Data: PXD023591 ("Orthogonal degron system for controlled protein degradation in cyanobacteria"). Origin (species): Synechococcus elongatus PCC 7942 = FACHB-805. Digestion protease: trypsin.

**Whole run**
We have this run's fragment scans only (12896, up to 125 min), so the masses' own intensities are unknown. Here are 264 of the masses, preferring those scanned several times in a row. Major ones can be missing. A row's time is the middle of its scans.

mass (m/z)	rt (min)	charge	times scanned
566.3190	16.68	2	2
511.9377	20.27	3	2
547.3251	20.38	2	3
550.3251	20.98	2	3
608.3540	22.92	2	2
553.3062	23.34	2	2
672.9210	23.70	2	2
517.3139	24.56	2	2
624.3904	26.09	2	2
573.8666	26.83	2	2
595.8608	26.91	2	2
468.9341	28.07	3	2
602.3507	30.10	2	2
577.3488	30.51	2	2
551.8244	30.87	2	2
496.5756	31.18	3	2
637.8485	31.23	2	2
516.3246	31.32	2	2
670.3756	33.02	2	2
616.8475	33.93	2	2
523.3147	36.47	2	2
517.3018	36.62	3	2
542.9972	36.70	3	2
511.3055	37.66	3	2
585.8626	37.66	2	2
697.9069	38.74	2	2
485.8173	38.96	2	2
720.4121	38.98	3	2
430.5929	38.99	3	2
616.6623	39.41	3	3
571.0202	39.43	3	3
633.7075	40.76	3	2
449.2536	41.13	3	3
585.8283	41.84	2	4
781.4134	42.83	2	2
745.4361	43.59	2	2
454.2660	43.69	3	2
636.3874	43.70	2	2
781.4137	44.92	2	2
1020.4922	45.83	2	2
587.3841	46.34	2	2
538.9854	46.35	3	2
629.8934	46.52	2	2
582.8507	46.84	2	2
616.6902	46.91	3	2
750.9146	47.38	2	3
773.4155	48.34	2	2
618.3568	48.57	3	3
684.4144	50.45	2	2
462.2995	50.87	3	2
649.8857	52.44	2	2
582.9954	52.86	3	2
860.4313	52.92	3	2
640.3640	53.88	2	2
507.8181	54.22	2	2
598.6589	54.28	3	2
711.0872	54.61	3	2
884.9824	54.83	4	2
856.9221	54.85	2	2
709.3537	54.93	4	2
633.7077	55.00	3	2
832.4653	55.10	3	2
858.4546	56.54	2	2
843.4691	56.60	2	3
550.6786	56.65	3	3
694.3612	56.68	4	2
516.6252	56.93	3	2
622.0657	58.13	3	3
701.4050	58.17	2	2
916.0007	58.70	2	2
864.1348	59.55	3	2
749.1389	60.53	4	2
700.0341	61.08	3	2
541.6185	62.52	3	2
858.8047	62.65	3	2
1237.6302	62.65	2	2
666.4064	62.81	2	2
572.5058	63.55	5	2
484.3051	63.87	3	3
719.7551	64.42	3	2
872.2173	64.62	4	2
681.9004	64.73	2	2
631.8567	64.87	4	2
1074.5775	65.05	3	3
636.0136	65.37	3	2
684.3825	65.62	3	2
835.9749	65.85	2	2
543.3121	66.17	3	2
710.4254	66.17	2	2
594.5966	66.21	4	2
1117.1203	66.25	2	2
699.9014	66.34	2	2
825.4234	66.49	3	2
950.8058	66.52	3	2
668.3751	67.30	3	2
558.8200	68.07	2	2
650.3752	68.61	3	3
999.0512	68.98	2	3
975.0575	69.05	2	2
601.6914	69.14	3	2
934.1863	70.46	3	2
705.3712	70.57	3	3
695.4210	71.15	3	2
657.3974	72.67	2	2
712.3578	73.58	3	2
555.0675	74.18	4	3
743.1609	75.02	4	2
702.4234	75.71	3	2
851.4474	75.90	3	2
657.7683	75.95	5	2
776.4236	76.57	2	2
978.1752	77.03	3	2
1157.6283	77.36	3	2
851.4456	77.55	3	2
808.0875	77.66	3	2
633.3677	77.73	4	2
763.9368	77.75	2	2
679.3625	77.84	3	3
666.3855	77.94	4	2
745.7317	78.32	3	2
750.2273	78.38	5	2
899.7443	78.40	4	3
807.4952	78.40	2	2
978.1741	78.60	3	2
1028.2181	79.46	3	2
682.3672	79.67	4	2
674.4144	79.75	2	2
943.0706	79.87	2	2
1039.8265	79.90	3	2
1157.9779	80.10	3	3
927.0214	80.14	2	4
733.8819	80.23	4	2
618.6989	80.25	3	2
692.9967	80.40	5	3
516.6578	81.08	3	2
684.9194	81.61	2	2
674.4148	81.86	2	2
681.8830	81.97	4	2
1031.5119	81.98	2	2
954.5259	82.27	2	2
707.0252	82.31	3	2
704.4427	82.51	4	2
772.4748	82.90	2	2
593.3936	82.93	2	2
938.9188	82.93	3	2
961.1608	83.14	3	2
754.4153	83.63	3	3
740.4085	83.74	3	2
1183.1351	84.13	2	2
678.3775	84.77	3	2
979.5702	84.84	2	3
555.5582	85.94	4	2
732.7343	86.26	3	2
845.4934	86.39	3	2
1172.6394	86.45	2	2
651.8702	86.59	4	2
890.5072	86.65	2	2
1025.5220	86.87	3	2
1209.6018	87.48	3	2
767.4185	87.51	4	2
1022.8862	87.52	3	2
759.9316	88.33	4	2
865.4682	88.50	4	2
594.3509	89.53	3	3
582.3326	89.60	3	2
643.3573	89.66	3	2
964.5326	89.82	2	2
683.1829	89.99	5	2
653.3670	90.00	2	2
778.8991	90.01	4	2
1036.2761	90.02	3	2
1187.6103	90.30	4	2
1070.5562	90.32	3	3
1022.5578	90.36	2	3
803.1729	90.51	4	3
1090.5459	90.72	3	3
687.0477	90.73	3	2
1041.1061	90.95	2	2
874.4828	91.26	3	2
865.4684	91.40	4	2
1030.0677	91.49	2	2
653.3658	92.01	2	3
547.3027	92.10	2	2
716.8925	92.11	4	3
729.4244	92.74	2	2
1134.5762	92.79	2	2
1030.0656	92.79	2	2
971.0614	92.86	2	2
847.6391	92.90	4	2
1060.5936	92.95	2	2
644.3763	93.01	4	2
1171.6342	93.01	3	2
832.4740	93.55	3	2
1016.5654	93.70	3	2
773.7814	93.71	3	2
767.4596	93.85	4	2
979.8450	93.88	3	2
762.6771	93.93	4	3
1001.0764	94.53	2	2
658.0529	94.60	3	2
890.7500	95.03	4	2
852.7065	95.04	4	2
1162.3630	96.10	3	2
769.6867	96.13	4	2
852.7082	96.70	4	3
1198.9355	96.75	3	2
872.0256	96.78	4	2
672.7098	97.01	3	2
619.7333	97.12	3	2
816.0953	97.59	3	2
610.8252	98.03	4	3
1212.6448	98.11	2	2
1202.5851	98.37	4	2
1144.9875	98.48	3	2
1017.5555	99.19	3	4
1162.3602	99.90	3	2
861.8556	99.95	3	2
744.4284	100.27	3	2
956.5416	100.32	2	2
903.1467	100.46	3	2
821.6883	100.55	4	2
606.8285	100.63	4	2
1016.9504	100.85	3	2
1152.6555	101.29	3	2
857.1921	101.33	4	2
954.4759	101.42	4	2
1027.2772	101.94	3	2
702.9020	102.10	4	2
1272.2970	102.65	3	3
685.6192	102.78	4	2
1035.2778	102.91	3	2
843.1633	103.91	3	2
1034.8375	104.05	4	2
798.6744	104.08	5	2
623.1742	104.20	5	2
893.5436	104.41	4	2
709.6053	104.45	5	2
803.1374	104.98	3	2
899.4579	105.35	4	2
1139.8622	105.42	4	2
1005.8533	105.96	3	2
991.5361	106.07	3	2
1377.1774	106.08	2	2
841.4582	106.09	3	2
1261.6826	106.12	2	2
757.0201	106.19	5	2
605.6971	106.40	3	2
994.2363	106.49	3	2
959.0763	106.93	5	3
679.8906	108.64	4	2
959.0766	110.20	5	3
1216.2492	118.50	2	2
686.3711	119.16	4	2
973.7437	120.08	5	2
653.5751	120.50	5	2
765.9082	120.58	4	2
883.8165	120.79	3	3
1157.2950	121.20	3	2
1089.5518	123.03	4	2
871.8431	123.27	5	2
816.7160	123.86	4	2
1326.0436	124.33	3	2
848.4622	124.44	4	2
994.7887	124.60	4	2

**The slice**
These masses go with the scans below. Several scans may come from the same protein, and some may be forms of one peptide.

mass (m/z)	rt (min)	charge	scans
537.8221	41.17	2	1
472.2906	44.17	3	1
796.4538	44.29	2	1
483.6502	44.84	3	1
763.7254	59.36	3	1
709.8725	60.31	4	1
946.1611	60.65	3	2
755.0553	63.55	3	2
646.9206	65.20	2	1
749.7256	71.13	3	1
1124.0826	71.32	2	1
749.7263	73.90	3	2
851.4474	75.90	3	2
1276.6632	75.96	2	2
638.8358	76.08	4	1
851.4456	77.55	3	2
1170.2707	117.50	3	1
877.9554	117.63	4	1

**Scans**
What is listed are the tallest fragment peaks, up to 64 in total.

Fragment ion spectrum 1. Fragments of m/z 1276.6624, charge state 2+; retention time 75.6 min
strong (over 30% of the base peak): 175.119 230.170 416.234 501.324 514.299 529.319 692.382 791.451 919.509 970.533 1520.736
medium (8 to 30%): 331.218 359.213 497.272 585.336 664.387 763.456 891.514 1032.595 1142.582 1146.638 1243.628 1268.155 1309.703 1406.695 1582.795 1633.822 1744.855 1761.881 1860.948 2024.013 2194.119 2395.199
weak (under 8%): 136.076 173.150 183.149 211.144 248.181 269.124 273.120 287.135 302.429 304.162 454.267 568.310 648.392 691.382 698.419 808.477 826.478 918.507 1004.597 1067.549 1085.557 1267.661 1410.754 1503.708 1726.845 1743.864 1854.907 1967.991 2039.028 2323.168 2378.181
Candidates:
- [TMT6plex]-EGIYVQINYTGDGSQIAPLER (confidence 0.99)
Labelled peaks: 970.53 is y9 | 692.38 is b4 | 529.32 is b3 | 919.51 is b6 | 791.45 is b5 | 501.32 is a3 | 416.23 is b2 | 175.12 is y1 | 1520.74 is y14 | 230.17 is whole tag | 514.30 is y4 | 359.21 is b1 | 1633.82 is y15 | 1761.88 is y16 | 2024.01 is y18 | 1860.95 is y17 | 1032.60 is b7 | 497.27 is y4-17 | 585.34 is y5 | 1146.64 is b8 | 1243.63 is y12 | 331.22 is a1 | 664.39 is a4 | 1268.16 is precursor-17(2+) | 1142.58 is y11 | 1406.70 is y13 | 763.46 is a5 | 2194.12 is y20 | 1744.86 is y16-17 | 1582.80 is b12 | 891.51 is a6 | 1309.70 is b9 | 698.42 is y6 | 568.31 is y5-17 | 136.08 is immonium Y | 1410.75 is b10 | 304.16 is y2 | 287.14 is y2-17 | 1743.86 is y16-18 | 1854.91 is b15 | 1503.71 is y14-17 | 183.15 is int(PL-28) | 1004.60 is a7 | 1085.56 is y10 | 211.14 is int(PL) | 2039.03 is b17 | 1726.85 is b14 | 1267.66 is precursor-18(2+) | 1967.99 is b16 | 1067.55 is y10-18 | 826.48 is y7 | 273.12 is int(GSQ)

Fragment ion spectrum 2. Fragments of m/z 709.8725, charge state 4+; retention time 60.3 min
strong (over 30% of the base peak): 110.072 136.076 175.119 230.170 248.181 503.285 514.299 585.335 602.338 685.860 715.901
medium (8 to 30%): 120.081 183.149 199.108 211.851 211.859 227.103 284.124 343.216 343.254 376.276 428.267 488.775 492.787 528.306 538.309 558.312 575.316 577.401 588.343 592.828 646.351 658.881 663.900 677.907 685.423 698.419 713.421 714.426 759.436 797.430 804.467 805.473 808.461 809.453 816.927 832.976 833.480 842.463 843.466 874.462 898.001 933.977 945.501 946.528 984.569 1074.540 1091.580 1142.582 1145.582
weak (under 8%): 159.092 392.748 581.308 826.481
Against scan 1, this peptide measures about 284.15 Da heavier. Recurring here: that scan's y1, y4, y5, y6, y7 and y11.
Candidates:
- [TMT6plex]-QREGIYVQINYTGDGSQIAPLER (confidence 0.99)
Labelled peaks: 230.17 is whole tag | 602.34 is b8(2+) | 175.12 is y1 | 715.90 is b10(2+) | 585.34 is y5 | 136.08 is immonium Y | 514.30 is y4 | 698.42 is y6 | 538.31 is b7(2+) | 658.88 is b9(2+) | 808.46 is y7-18 | 809.45 is y7-17 | 797.43 is b11(2+) | 488.78 is b6(2+) | 1142.58 is y11 | 933.98 is b14(2+) | 826.48 is y7
Looks chimeric with: [TMT6plex]-REAVVAEAEADIATEVAR (3+), giving 575.32 is y5 | 646.35 is y6 | 685.42 is b4 | 759.44 is y7 | 874.46 is y8 | 945.50 is y9 | 984.57 is b7 | 1074.54 is y10 | 1145.58 is y11

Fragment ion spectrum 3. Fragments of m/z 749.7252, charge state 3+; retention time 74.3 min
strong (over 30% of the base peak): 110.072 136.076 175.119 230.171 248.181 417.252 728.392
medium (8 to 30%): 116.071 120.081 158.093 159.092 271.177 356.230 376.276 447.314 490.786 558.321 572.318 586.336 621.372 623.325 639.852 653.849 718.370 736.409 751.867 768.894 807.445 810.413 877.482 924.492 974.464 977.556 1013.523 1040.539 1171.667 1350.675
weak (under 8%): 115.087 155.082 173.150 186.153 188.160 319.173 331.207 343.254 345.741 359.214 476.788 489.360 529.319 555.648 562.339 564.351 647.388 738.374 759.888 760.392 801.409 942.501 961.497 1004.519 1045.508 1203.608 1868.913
Candidates:
- [TMT6plex]-MK[TMT6plex]DFYYETM[Oxidation]YILR (confidence 0.99)
Labelled peaks: 230.17 is whole tag | 175.12 is y1 | 417.25 is b3(2+) | 136.08 is immonium Y | 728.39 is precursor-64(3+) | 572.32 is b5(2+) | 120.08 is immonium F | 718.37 is b7(2+) | 653.85 is b6(2+) | 1350.68 is y10-64 | 1040.54 is y8-64 | 768.89 is b8(2+) | 490.79 is b4(2+) | 158.09 is y1-17 | 877.48 is y7-64 | 271.18 is y2-17 | 564.35 is y4 | 1203.61 is y9-64 | 760.39 is b8-18(2+) isotope | 647.39 is y5-64 | 759.89 is b8-18(2+)

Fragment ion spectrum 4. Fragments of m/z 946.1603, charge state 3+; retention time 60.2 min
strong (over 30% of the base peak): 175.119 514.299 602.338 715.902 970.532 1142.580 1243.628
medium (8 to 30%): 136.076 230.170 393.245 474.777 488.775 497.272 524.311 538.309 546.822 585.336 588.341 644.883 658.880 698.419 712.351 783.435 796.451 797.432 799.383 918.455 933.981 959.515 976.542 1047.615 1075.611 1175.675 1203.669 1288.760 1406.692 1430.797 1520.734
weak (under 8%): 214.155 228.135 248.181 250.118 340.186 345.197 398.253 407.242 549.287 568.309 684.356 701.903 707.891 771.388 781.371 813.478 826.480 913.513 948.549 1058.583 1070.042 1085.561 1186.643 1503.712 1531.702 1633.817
Same neutral mass as scan 2, at another charge and at about the same time. The peaks in common include scan 2's b11(2+), b14(2+), y1, y4, y5, y6, y7 and y11.
Candidates:
- [TMT6plex]-QREGIYVQINYTGDGSQIAPLER (confidence 0.98)
Labelled peaks: 602.34 is b8(2+) | 715.90 is b10(2+) | 970.53 is y9 | 1142.58 is y11 | 1243.63 is y12 | 514.30 is y4 | 175.12 is y1 | 585.34 is y5 | 136.08 is immonium Y | 488.78 is b6(2+) | 538.31 is b7(2+) | 1520.73 is y14 | 1203.67 is b8 | 658.88 is b9(2+) | 1075.61 is b7 | 1406.69 is y13 | 1047.62 is a7 | 698.42 is y6 | 976.54 is b6 | 497.27 is y4-17 | 230.17 is whole tag | 1175.68 is a8 | 933.98 is b14(2+) | 796.45 is b5-17 | 797.43 is b11(2+) | 959.52 is b6-17 | 1430.80 is b10 | 826.48 is y7 | 228.14 is int(VQ) | 1633.82 is y15 | 913.51 is y8 | 1085.56 is y10 | 1503.71 is y14-17 | 568.31 is y5-17 | 1186.64 is b8-17 | 948.55 is a6 | 1058.58 is b7-17 | 813.48 is b5 | 1070.04 is b17(2+) | 340.19 is int(PLE) | 407.24 is b5(2+)

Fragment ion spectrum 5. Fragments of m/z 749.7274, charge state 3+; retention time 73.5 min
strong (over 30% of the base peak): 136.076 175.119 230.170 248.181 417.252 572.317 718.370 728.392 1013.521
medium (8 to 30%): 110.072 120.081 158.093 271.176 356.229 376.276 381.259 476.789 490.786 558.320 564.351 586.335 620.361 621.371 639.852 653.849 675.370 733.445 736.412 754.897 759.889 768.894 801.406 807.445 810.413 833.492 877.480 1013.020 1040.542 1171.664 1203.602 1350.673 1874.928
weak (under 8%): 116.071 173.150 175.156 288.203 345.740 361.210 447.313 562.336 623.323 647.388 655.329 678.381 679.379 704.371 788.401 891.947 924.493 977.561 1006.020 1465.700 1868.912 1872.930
Same precursor as scan 3. Recurring here: that scan's b3(2+), b4(2+), b5(2+), b6(2+), b7(2+), b8(2+), y1 and y4.
Candidates:
- [TMT6plex]-MK[TMT6plex]DFYYETM[Oxidation]YILR (confidence 0.99)
Labelled peaks: 417.25 is b3(2+) | 728.39 is precursor-64(3+) | 230.17 is whole tag | 175.12 is y1 | 136.08 is immonium Y | 572.32 is b5(2+) | 718.37 is b7(2+) | 1350.67 is y10-64 | 768.89 is b8(2+) | 653.85 is b6(2+) | 490.79 is b4(2+) | 1040.54 is y8-64 | 620.36 is int(K[TMT6plex]DF) | 877.48 is y7-64 | 271.18 is y2-17 | 120.08 is immonium F | 759.89 is b8-18(2+) | 158.09 is y1-17 | 564.35 is y4 | 1203.60 is y9-64 | 833.49 is b3 | 288.20 is y2 | 361.21 is b1 | 1465.70 is y11-64 | 647.39 is y5-64

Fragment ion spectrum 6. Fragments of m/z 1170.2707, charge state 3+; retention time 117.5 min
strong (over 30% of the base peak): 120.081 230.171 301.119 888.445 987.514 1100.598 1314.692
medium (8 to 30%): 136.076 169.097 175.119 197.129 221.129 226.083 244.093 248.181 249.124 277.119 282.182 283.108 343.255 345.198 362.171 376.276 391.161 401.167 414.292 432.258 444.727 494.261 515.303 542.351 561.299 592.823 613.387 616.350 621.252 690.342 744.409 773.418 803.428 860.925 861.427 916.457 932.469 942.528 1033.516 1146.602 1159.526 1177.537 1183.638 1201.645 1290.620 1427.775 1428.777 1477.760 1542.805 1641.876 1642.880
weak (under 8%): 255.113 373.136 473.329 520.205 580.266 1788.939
Candidates:
- [TMT6plex]-LAQAC[Carbamidomethyl]DVITFENEFVDLPALTELEETGVR (confidence 0.99)
Labelled peaks: 1314.69 is y12 | 888.45 is b6 | 987.51 is b7 | 230.17 is whole tag | 1100.60 is b8 | 120.08 is immonium F | 175.12 is y1 | 1542.81 is y14 | 1201.65 is b9 | 244.09 is int(EN) | 542.35 is b3 | 343.26 is b1 | 1428.78 is y13 isotope | 169.10 is int(PA) | 1427.78 is y13 | 613.39 is b4 | 1033.52 is y9 | 249.12 is int(TF) | 432.26 is y4 | 1183.64 is b9-18 | 414.29 is b2 | 1642.88 is y15 isotope | 803.43 is y7 | 391.16 is int(FEN) | 221.13 is int(TF-28) | 561.30 is y5 | 277.12 is int(FE) | 773.42 is b5 | 1477.76 is b11 | 690.34 is y6 | 932.47 is y8 | 1146.60 is y10 | 226.08 is int(EN-18) | 1641.88 is y15 | 282.18 is int(LPA) | 362.17 is int(FVD) | 1788.94 is y16 | 520.21 is int(FENE) | 373.14 is int(ENE)

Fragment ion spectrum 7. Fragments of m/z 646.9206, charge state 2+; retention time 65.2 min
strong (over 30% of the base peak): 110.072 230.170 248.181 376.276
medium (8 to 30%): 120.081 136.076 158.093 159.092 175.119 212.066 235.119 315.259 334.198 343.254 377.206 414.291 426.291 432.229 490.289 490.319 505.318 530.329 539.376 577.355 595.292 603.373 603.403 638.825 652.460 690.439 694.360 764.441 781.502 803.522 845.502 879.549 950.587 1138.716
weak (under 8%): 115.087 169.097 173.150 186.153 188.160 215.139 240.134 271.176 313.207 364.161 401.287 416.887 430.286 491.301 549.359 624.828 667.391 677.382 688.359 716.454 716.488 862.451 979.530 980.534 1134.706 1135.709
Candidates:
- [TMT6plex]-LAYLINK[TMT6plex] (confidence 0.99)
Labelled peaks: 230.17 is whole tag | 376.28 is y1 | 577.36 is b3 | 343.25 is b1 | 414.29 is b2 | 690.44 is b4 | 490.32 is y2 | 315.26 is a1 | 603.40 is y3 | 950.59 is y6 | 136.08 is immonium Y | 879.55 is y5 | 803.52 is b5 | 716.49 is y4 | 549.36 is a3
Looks chimeric with: [TMT6plex]-M[Oxidation]ILIEITNPHEIIR (3+), giving 175.12 is y1 | 401.29 is y3 | 490.29 is b2 | 530.33 is y4 | 603.37 is b3 | 667.39 is y5 | 716.45 is b4 | 764.44 is y6 | 845.50 is b5 | 979.53 is y8

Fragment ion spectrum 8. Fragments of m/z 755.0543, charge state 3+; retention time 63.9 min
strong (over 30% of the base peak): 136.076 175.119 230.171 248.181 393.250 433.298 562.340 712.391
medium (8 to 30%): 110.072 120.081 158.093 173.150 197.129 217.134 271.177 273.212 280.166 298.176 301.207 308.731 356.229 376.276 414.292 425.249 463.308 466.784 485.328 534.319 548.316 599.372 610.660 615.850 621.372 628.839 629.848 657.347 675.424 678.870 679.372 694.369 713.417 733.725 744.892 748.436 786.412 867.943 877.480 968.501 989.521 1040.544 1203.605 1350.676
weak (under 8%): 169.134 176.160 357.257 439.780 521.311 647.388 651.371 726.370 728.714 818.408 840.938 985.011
Compared with scan 5, the neutral mass is about 15.98 Da heavier. Shared peaks include that scan's y1. Shifted by that mass, divided by the ion's charge: that scan's b3(2+) to 425.25, b7(2+) to 726.37.
Candidates:
- [TMT6plex]-M[Oxidation]K[TMT6plex]DFYYETM[Oxidation]YILR (confidence 0.90)
Labelled peaks: 230.17 is whole tag | 175.12 is y1 | 136.08 is immonium Y | 1350.68 is y10-64 | 120.08 is immonium F | 694.37 is y5-17 | 733.73 is precursor-64(3+) | 158.09 is y1-17 | 1040.54 is y8-64 | 271.18 is y2-17 | 748.44 is y6-64 | 877.48 is y7-64 | 425.25 is b3(2+) | 1203.61 is y9-64 | 647.39 is y5-64 | 726.37 is b7(2+)

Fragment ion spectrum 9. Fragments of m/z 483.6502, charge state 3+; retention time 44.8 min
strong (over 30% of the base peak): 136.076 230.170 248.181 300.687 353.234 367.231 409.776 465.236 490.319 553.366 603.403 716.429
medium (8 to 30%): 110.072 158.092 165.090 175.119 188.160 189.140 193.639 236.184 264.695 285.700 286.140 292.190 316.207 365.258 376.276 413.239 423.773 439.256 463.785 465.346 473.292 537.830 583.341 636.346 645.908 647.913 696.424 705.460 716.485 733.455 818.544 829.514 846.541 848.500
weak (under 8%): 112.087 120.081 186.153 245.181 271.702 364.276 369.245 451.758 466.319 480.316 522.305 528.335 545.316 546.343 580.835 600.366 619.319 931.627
Relative to scan 7, this peptide measures about 156.10 Da heavier. Recurring here: scan 7's y1, y2, y3 and y4. Moved by the same mass: scan 7's b3 to 733.46 (b4 here), b4 to 846.54 (b5 here).
Candidates:
- [TMT6plex]-RLAYLINK[TMT6plex] (confidence 0.99)
Labelled peaks: 230.17 is whole tag | 490.32 is y2 | 136.08 is immonium Y | 716.43 is b4-17 | 553.37 is b3-17 | 603.40 is y3 | 367.23 is b4(2+) | 423.77 is b5(2+) | 376.28 is y1 | 846.54 is b5 | 733.46 is b4 | 193.64 is b1(2+) | 818.54 is a5 | 473.29 is y2-17 | 705.46 is a4 | 829.51 is b5-17 | 285.70 is b3(2+) | 716.49 is y4 | 112.09 is immonium R-17 | 528.34 is b7-18(2+) | 480.32 is b6(2+)
Looks chimeric with: [TMT6plex]-RVDLVNYAIR (3+), giving 175.12 is y1 | 522.31 is y4 | 600.37 is b3 | 636.35 is y5 | 848.50 is y7

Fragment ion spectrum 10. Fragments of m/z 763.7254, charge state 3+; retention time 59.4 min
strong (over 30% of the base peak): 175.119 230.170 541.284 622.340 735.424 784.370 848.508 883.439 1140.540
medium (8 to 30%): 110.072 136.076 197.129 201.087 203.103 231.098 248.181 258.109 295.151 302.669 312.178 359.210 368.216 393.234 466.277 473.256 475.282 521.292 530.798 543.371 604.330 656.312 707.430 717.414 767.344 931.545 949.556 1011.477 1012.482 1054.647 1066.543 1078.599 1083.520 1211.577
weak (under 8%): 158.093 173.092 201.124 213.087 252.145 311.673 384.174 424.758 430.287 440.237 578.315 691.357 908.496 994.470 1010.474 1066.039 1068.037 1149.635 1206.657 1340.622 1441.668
Candidates:
- [TMT6plex]-YQTLLTEAGAEVQDTQHR (confidence 0.99)
Labelled peaks: 735.42 is b4 | 622.34 is b3 | 848.51 is b5 | 175.12 is y1 | 541.28 is y4 | 784.37 is y6 | 1140.54 is y10 | 883.44 is y7 | 230.17 is whole tag | 1012.48 is y8 | 656.31 is y5 | 521.29 is b2 | 931.55 is b6-18 | 1211.58 is y11 | 604.33 is b3-18 | 949.56 is b6 | 110.07 is immonium H | 136.08 is immonium Y | 312.18 is y2 | 231.10 is int(TE) | 1078.60 is b7 | 707.43 is a4 | 393.23 is b1 | 767.34 is y6-17 | 258.11 is int(EAG) | 1083.52 is y9 | 717.41 is b4-18 | 201.09 is int(EA) | 203.10 is int(TE-28) | 295.15 is y2-17 | 213.09 is int(TE-18) | 1340.62 is y12 | 1441.67 is y13 | 1206.66 is b9 | 440.24 is y3 | 1149.64 is b8 | 384.17 is y6-17(2+) | 994.47 is y8-18 | 158.09 is y1-17 | 173.09 is int(EA-28)

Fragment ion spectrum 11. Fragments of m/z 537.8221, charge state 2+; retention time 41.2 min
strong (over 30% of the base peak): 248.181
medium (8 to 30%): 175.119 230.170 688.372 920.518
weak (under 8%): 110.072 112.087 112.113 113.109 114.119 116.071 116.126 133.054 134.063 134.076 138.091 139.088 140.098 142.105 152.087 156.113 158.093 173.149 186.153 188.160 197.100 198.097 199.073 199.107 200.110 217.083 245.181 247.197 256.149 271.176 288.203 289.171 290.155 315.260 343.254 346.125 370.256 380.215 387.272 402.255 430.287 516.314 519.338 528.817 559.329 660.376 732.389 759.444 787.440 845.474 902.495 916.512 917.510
Candidates:
- [TMT6plex]-LSEEVLR (confidence 0.99)
Labelled peaks: 230.17 is whole tag | 688.37 is b4 | 175.12 is y1 | 787.44 is b5 | 559.33 is b3 | 158.09 is y1-17 | 732.39 is y6 | 271.18 is y2-17 | 387.27 is y3 | 660.38 is a4 | 516.31 is y4 | 343.25 is b1 | 759.44 is a5 | 315.26 is a1 | 112.09 is immonium R-17 | 430.29 is b2 | 346.13 is int(SEE) | 288.20 is y2 | 528.82 is precursor-18(2+)

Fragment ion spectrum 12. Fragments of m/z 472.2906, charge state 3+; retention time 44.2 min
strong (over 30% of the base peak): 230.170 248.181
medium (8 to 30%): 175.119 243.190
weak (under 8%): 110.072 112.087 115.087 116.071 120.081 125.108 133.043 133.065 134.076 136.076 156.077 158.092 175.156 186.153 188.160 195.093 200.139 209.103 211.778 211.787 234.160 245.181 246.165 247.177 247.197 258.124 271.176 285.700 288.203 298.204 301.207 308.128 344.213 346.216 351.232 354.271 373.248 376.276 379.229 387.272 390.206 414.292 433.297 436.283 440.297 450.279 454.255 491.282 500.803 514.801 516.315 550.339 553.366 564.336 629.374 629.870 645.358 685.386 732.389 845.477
Compared with scan 11, the neutral mass is about 340.22 Da heavier. The peaks in common include that scan's y1, y2, y3, y4 and y6.
Candidates:
- [TMT6plex]-ALRLSEEVLR (confidence 0.90)
Labelled peaks: 230.17 is whole tag | 175.12 is y1 | 514.80 is b7(2+) | 553.37 is b3-17 | 732.39 is y6 | 301.21 is b1 | 516.32 is y4 | 387.27 is y3 | 112.09 is immonium R-17 | 158.09 is y1-17 | 845.48 is y7 | 564.34 is b8(2+) | 645.36 is y5 | 285.70 is b3(2+) | 414.29 is b2 | 271.18 is y2-17 | 288.20 is y2 | 450.28 is b6(2+)

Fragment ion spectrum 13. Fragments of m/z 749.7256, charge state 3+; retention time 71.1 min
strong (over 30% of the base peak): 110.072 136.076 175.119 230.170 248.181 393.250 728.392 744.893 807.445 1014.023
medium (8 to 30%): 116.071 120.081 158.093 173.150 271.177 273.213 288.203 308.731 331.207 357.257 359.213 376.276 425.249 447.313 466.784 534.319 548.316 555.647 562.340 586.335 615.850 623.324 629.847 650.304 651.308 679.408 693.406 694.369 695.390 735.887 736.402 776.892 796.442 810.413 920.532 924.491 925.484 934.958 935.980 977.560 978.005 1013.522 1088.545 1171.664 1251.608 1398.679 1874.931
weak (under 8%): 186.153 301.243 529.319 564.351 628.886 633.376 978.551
The same precursor as scan 5, but 2 min earlier. A modification may sit on another residue here, which would move the fragments between the two sites. Shared peaks include scan 5's y1, y2 and y4.
Candidates:
- [TMT6plex]-M[Oxidation]K[TMT6plex]DFYYETMYILR (confidence 0.99)
Labelled peaks: 230.17 is whole tag | 175.12 is y1 | 728.39 is precursor-64(3+) | 136.08 is immonium Y | 1398.68 is y10 | 925.48 is y7 | 796.44 is y6 | 120.08 is immonium F | 1088.55 is y8 | 158.09 is y1-17 | 271.18 is y2-17 | 288.20 is y2 | 1251.61 is y9 | 776.89 is b8(2+) | 425.25 is b3(2+) | 695.39 is y5 | 935.98 is y12(2+) | 564.35 is y4 | 978.55 is b4-18

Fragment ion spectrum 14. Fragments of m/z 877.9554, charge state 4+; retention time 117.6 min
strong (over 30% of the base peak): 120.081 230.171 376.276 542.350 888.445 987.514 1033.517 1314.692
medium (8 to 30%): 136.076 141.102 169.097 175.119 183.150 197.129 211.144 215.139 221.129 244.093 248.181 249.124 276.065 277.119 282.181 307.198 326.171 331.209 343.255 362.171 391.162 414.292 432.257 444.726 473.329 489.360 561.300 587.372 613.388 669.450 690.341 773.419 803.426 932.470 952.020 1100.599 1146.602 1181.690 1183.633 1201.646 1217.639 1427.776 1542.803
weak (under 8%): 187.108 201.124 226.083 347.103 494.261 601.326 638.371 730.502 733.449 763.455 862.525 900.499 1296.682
The same neutral mass as scan 6, in a different charge state and at about the same time. Shared peaks include that scan's y6, y7, y8, y9, y10, y12, y13 and y14.
Candidates:
- [TMT6plex]-LAQAC[Carbamidomethyl]DVITFENEFVDLPALTELEETGVR (confidence 0.99)
Labelled peaks: 888.45 is b6 | 1314.69 is y12 | 987.51 is b7 | 120.08 is immonium F | 230.17 is whole tag | 542.35 is b3 | 1033.52 is y9 | 613.39 is b4 | 1100.60 is b8 | 803.43 is y7 | 175.12 is y1 | 169.10 is int(PA) | 690.34 is y6 | 432.26 is y4 | 561.30 is y5 | 244.09 is int(EN) | 932.47 is y8 | 391.16 is int(FEN) | 215.14 is int(IT) | 343.26 is b1 | 197.13 is int(IT-18) | 414.29 is b2 | 141.10 is int(PA-28) | 1146.60 is y10 | 183.15 is int(LP-28) | 249.12 is int(TF) | 221.13 is int(TF-28) | 1542.80 is y14 | 276.07 is int(C[Carbamidomethyl]D) | 211.14 is int(LP) | 331.21 is y3 | 277.12 is int(FE) | 1217.64 is y11 | 1427.78 is y13 | 773.42 is b5 | 282.18 is int(LPA) | 1201.65 is b9 | 326.17 is int(DLP) | 362.17 is int(FVD) | 1183.63 is b9-18 | 226.08 is int(EN-18) | 1296.68 is y12-18 | 347.10 is int(AC[Carbamidomethyl]D)

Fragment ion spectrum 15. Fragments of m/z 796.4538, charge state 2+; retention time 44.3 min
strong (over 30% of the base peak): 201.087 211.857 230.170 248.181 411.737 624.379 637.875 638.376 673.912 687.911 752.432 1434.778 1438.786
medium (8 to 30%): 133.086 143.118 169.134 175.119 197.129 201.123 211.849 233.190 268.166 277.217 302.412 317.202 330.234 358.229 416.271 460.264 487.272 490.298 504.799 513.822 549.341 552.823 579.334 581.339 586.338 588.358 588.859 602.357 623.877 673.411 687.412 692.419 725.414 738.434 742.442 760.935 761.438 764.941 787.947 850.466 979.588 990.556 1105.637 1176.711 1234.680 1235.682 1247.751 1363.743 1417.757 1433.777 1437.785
Candidates:
- [TMT6plex]-QEVRPPAPVAVEA (confidence 0.99)
Labelled peaks: 230.17 is whole tag | 637.88 is b10(2+) | 201.09 is y2-18 | 602.36 is b9(2+) | 725.41 is b4-17 | 487.27 is b2 | 268.17 is int(APV) | 358.23 is b1 | 990.56 is b7-17 | 687.41 is b11(2+) | 1105.64 is y11 | 850.47 is y9 | 787.95 is precursor-17(2+) | 330.23 is a1 | 742.44 is b4 | 586.34 is b3 | 552.82 is b8(2+) | 460.26 is b6-17(2+) | 1234.68 is y12

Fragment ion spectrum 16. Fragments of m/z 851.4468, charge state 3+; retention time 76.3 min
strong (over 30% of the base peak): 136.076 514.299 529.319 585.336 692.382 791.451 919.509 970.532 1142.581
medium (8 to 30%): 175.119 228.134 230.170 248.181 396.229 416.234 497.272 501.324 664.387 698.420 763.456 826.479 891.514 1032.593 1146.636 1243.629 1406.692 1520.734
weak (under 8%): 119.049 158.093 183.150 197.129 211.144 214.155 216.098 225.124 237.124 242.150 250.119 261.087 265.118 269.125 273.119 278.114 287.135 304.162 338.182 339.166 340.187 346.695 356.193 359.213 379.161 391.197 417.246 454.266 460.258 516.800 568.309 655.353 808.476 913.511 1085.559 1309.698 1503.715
The same neutral mass as scan 1, at another charge. The peaks in common include scan 1's y6, y7, y9, y10, y11, y12, y13 and y14.
Candidates:
- [TMT6plex]-EGIYVQINYTGDGSQIAPLER (confidence 0.99)
Labelled peaks: 692.38 is b4 | 919.51 is b6 | 514.30 is y4 | 791.45 is b5 | 529.32 is b3 | 136.08 is immonium Y | 585.34 is y5 | 1142.58 is y11 | 970.53 is y9 | 175.12 is y1 | 1243.63 is y12 | 698.42 is y6 | 1146.64 is b8 | 497.27 is y4-17 | 1032.59 is b7 | 228.13 is int(VQ) | 501.32 is a3 | 416.23 is b2 | 763.46 is a5 | 1520.73 is y14 | 664.39 is a4 | 826.48 is y7 | 1406.69 is y13 | 230.17 is whole tag | 891.51 is a6 | 1085.56 is y10 | 359.21 is b1 | 913.51 is y8 | 250.12 is int(NY-28) | 278.11 is int(NY) | 183.15 is int(PL-28) | 568.31 is y5-17 | 340.19 is int(PLE) | 304.16 is y2 | 211.14 is int(PL) | 287.14 is y2-17 | 1309.70 is b9 | 214.16 is int(QI-28) | 1503.72 is y14-17 | 391.20 is int(YVQ) | 242.15 is int(QI) | 216.10 is int(SQ) | 356.19 is int(QIN) | 265.12 is int(YT) | 237.12 is int(YT-28) | 158.09 is y1-17 | 273.12 is int(GSQ) | 379.16 is int(NYT) | 417.25 is y3

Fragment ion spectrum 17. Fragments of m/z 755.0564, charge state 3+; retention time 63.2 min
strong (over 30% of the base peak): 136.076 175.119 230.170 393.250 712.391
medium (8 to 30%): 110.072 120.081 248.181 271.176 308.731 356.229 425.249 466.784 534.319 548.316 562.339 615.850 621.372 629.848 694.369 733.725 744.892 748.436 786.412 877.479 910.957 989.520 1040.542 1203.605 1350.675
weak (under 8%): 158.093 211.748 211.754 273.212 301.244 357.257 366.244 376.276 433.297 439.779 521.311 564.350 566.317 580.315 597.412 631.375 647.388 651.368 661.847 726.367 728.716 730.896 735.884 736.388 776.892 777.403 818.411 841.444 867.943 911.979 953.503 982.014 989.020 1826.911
Same precursor as scan 8. Recurring here: that scan's b3(2+), b7(2+) and y1.
Candidates:
- [TMT6plex]-M[Oxidation]K[TMT6plex]DFYYETM[Oxidation]YILR (confidence 0.99)
Labelled peaks: 175.12 is y1 | 230.17 is whole tag | 136.08 is immonium Y | 1350.68 is y10-64 | 733.73 is precursor-64(3+) | 1040.54 is y8-64 | 748.44 is y6-64 | 425.25 is b3(2+) | 877.48 is y7-64 | 271.18 is y2-17 | 1203.61 is y9-64 | 120.08 is immonium F | 158.09 is y1-17 | 647.39 is y5-64 | 776.89 is b8(2+) | 564.35 is y4 | 580.32 is b5(2+) | 726.37 is b7(2+) | 661.85 is b6(2+)

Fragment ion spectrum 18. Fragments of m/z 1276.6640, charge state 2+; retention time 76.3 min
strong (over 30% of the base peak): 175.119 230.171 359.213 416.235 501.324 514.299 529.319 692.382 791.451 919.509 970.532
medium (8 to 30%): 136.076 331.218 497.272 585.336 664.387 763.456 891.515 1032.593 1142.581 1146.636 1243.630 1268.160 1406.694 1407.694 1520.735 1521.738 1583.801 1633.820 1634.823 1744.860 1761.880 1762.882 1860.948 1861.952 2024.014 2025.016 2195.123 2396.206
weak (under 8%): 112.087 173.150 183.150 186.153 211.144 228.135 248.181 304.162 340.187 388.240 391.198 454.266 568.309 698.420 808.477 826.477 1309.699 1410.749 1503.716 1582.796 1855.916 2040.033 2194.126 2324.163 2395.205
Same precursor as scan 1. Shared peaks include that scan's y12, y13, y14, y15, y16, y17, y18 and y20.
Candidates:
- [TMT6plex]-EGIYVQINYTGDGSQIAPLER (confidence 0.99)
Labelled peaks: 970.53 is y9 | 692.38 is b4 | 529.32 is b3 | 919.51 is b6 | 416.24 is b2 | 501.32 is a3 | 175.12 is y1 | 791.45 is b5 | 230.17 is whole tag | 359.21 is b1 | 514.30 is y4 | 1521.74 is y14 isotope | 1762.88 is y16 isotope | 1520.74 is y14 | 1634.82 is y15 isotope | 497.27 is y4-17 | 585.34 is y5 | 664.39 is a4 | 1032.59 is b7 | 1861.95 is y17 isotope | 331.22 is a1 | 1146.64 is b8 | 1633.82 is y15 | 1761.88 is y16 | 763.46 is a5 | 1407.69 is y13 isotope | 1243.63 is y12 | 1142.58 is y11 | 1406.69 is y13 | 2024.01 is y18 | 1744.86 is y16-17 | 1860.95 is y17 | 891.52 is a6 | 1583.80 is b12 isotope | 1268.16 is precursor-17(2+) | 136.08 is immonium Y | 568.31 is y5-17 | 340.19 is int(PLE) | 1582.80 is b12 | 698.42 is y6 | 1309.70 is b9 | 1503.72 is y14-17 | 183.15 is int(PL-28) | 388.24 is a2 | 211.14 is int(PL) | 826.48 is y7 | 1410.75 is b10 | 391.20 is int(YVQ) | 2194.13 is y20 | 228.14 is int(VQ) | 112.09 is immonium R-17 | 304.16 is y2

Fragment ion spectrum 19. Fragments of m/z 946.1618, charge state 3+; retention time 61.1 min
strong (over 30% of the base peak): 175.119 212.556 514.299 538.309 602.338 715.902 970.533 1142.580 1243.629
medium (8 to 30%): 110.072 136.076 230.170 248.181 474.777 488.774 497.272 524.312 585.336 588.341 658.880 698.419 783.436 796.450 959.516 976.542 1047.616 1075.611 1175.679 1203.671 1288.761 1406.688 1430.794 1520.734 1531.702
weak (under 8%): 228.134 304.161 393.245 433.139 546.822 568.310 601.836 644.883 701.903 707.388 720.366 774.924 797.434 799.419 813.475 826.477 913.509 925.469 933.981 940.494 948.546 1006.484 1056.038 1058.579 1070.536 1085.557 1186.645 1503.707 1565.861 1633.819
The same neutral mass as scan 2, in a different charge state. Recurring here: scan 2's b11(2+), b14(2+), y1, y4, y5, y6, y7 and y11.
Candidates:
- [TMT6plex]-QREGIYVQINYTGDGSQIAPLER (confidence 0.98)
Labelled peaks: 602.34 is b8(2+) | 715.90 is b10(2+) | 970.53 is y9 | 175.12 is y1 | 1243.63 is y12 | 1142.58 is y11 | 514.30 is y4 | 538.31 is b7(2+) | 1520.73 is y14 | 658.88 is b9(2+) | 585.34 is y5 | 488.77 is b6(2+) | 230.17 is whole tag | 136.08 is immonium Y | 1075.61 is b7 | 1406.69 is y13 | 1203.67 is b8 | 497.27 is y4-17 | 1047.62 is a7 | 698.42 is y6 | 959.52 is b6-17 | 976.54 is b6 | 1175.68 is a8 | 796.45 is b5-17 | 1430.79 is b10 | 1633.82 is y15 | 1085.56 is y10 | 228.13 is int(VQ) | 940.49 is precursor-17(3+) | 933.98 is b14(2+) | 797.43 is b11(2+) | 1058.58 is b7-17 | 707.39 is b10-17(2+) | 813.48 is b5 | 826.48 is y7 | 948.55 is a6 | 1186.65 is b8-17 | 913.51 is y8 | 1503.71 is y14-17 | 304.16 is y2 | 925.47 is b14-17(2+) | 568.31 is y5-17

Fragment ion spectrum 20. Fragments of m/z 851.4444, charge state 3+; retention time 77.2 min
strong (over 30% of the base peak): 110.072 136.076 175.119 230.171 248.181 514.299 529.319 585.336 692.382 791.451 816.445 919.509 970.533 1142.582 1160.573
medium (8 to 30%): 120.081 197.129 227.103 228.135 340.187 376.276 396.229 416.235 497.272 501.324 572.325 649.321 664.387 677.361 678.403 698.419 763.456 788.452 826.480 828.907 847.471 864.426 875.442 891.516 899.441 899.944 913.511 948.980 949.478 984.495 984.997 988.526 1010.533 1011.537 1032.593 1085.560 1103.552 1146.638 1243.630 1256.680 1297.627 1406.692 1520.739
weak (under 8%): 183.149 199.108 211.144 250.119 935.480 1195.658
Same neutral mass as scan 1, at another charge, but 2 min later. The peaks in common include scan 1's y6, y7, y9, y10, y11, y12, y13 and y14.
Candidates:
- [TMT6plex]-EGIYVQINYTGDGSQIAPLER (confidence 0.99)
Labelled peaks: 692.38 is b4 | 919.51 is b6 | 514.30 is y4 | 791.45 is b5 | 136.08 is immonium Y | 529.32 is b3 | 175.12 is y1 | 585.34 is y5 | 230.17 is whole tag | 970.53 is y9 | 1142.58 is y11 | 1243.63 is y12 | 698.42 is y6 | 1146.64 is b8 | 1032.59 is b7 | 228.14 is int(VQ) | 497.27 is y4-17 | 501.32 is a3 | 1406.69 is y13 | 1085.56 is y10 | 826.48 is y7 | 340.19 is int(PLE) | 891.52 is a6 | 763.46 is a5 | 416.24 is b2 | 913.51 is y8 | 1520.74 is y14 | 664.39 is a4 | 183.15 is int(PL-28) | 211.14 is int(PL)
Looks chimeric with: [TMT6plex]-VGEGPFPTELHGDIGELLC[Carbamidomethyl]QR (3+), giving 572.33 is b4 | 816.45 is b6 | 875.44 is y7 | 988.53 is y8 | 1103.55 is y9 | 1160.57 is y10 | 1256.68 is b10 | 1297.63 is y11

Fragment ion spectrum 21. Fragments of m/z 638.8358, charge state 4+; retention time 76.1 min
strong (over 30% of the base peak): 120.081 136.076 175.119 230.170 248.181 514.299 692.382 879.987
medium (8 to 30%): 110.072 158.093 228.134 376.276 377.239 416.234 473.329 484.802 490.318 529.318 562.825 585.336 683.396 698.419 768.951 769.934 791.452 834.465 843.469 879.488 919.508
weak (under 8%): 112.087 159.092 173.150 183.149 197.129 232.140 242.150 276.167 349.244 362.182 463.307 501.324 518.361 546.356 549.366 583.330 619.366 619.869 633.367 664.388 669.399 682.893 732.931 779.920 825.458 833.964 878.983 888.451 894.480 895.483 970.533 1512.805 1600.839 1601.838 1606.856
The same neutral mass as scan 18, at another charge and at about the same time. The peaks in common include that scan's b4, b5, b6, y1, y4, y5, y6 and y9.
Candidates:
- [TMT6plex]-EGIYVQINYTGDGSQIAPLER (confidence 0.99)
Labelled peaks: 230.17 is whole tag | 136.08 is immonium Y | 175.12 is y1 | 514.30 is y4 | 692.38 is b4 | 529.32 is b3 | 585.34 is y5 | 791.45 is b5 | 919.51 is b6 | 698.42 is y6 | 158.09 is y1-17 | 416.23 is b2 | 501.32 is a3 | 970.53 is y9 | 664.39 is a4 | 112.09 is immonium R-17

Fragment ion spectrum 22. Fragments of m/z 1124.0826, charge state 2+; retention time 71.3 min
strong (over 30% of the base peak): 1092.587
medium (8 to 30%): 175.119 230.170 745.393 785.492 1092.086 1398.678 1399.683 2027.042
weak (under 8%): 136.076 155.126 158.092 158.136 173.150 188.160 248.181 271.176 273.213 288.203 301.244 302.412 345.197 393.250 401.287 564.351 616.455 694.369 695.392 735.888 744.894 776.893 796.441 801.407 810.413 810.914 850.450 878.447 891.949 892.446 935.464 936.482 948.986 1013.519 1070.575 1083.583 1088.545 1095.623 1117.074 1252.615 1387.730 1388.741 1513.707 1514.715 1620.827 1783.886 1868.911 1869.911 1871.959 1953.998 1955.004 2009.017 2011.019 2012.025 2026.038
The same neutral mass as scan 13, in a different charge state and at about the same time. The peaks in common include that scan's b8(2+), y1, y2, y4, y5, y6, y8 and y10.
Candidates:
- [TMT6plex]-M[Oxidation]K[TMT6plex]DFYYETMYILR (confidence 0.99)
Labelled peaks: 230.17 is whole tag | 1092.09 is precursor-64(2+) | 175.12 is y1 | 1399.68 is y10 isotope | 785.49 is b3-64 | 1398.68 is y10 | 796.44 is y6 | 1514.72 is y11 isotope | 271.18 is y2-17 | 288.20 is y2 | 695.39 is y5 | 1388.74 is b7-64 isotope | 136.08 is immonium Y | 1095.62 is b5-64 | 776.89 is b8(2+) | 1387.73 is b7-64 | 1088.55 is y8 | 1513.71 is y11 | 158.09 is y1-17 | 564.35 is y4 | 401.29 is y3

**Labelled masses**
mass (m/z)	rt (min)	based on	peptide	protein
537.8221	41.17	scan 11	[TMT6plex]-LSEEVLR	rpsF
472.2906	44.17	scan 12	[TMT6plex]-ALRLSEEVLR	rpsF
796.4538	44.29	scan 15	[TMT6plex]-QEVRPPAPVAVEA	rpsF
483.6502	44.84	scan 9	[TMT6plex]-RLAYLINK[TMT6plex]	rpsF
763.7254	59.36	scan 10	[TMT6plex]-YQTLLTEAGAEVQDTQHR	rpsF
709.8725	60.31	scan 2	[TMT6plex]-QREGIYVQINYTGDGSQIAPLER	rpsF
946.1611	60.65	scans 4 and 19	[TMT6plex]-QREGIYVQINYTGDGSQIAPLER	rpsF
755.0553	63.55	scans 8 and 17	[TMT6plex]-M[Oxidation]K[TMT6plex]DFYYETM[Oxidation]YILR	rpsF
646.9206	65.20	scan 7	[TMT6plex]-LAYLINK[TMT6plex]	rpsF
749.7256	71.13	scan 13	[TMT6plex]-M[Oxidation]K[TMT6plex]DFYYETMYILR	rpsF
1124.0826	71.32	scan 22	[TMT6plex]-M[Oxidation]K[TMT6plex]DFYYETMYILR	rpsF
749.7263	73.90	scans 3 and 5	[TMT6plex]-MK[TMT6plex]DFYYETM[Oxidation]YILR	rpsF
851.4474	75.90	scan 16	[TMT6plex]-EGIYVQINYTGDGSQIAPLER	rpsF
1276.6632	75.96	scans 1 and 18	[TMT6plex]-EGIYVQINYTGDGSQIAPLER	rpsF
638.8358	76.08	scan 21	[TMT6plex]-EGIYVQINYTGDGSQIAPLER	rpsF
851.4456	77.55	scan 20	[TMT6plex]-EGIYVQINYTGDGSQIAPLER	rpsF
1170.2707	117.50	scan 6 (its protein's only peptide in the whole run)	[TMT6plex]-LAQAC[Carbamidomethyl]DVITFENEFVDLPALTELEETGVR	purK (rests on one peptide)
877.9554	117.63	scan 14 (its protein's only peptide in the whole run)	[TMT6plex]-LAQAC[Carbamidomethyl]DVITFENEFVDLPALTELEETGVR	purK (rests on one peptide)

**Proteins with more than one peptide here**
- Scans 1, 2, 3, 4, 5, 7, 8, 9, 10, 11, 12, 13, 15, 16, 17, 18, 19, 20, 21 and 22: 9 peptides of Small ribosomal subunit protein bS6 (rpsF, Q31SC5). These scans cover residues 1-13, 28-45, 49-89 and 95-107 of its 107 residues.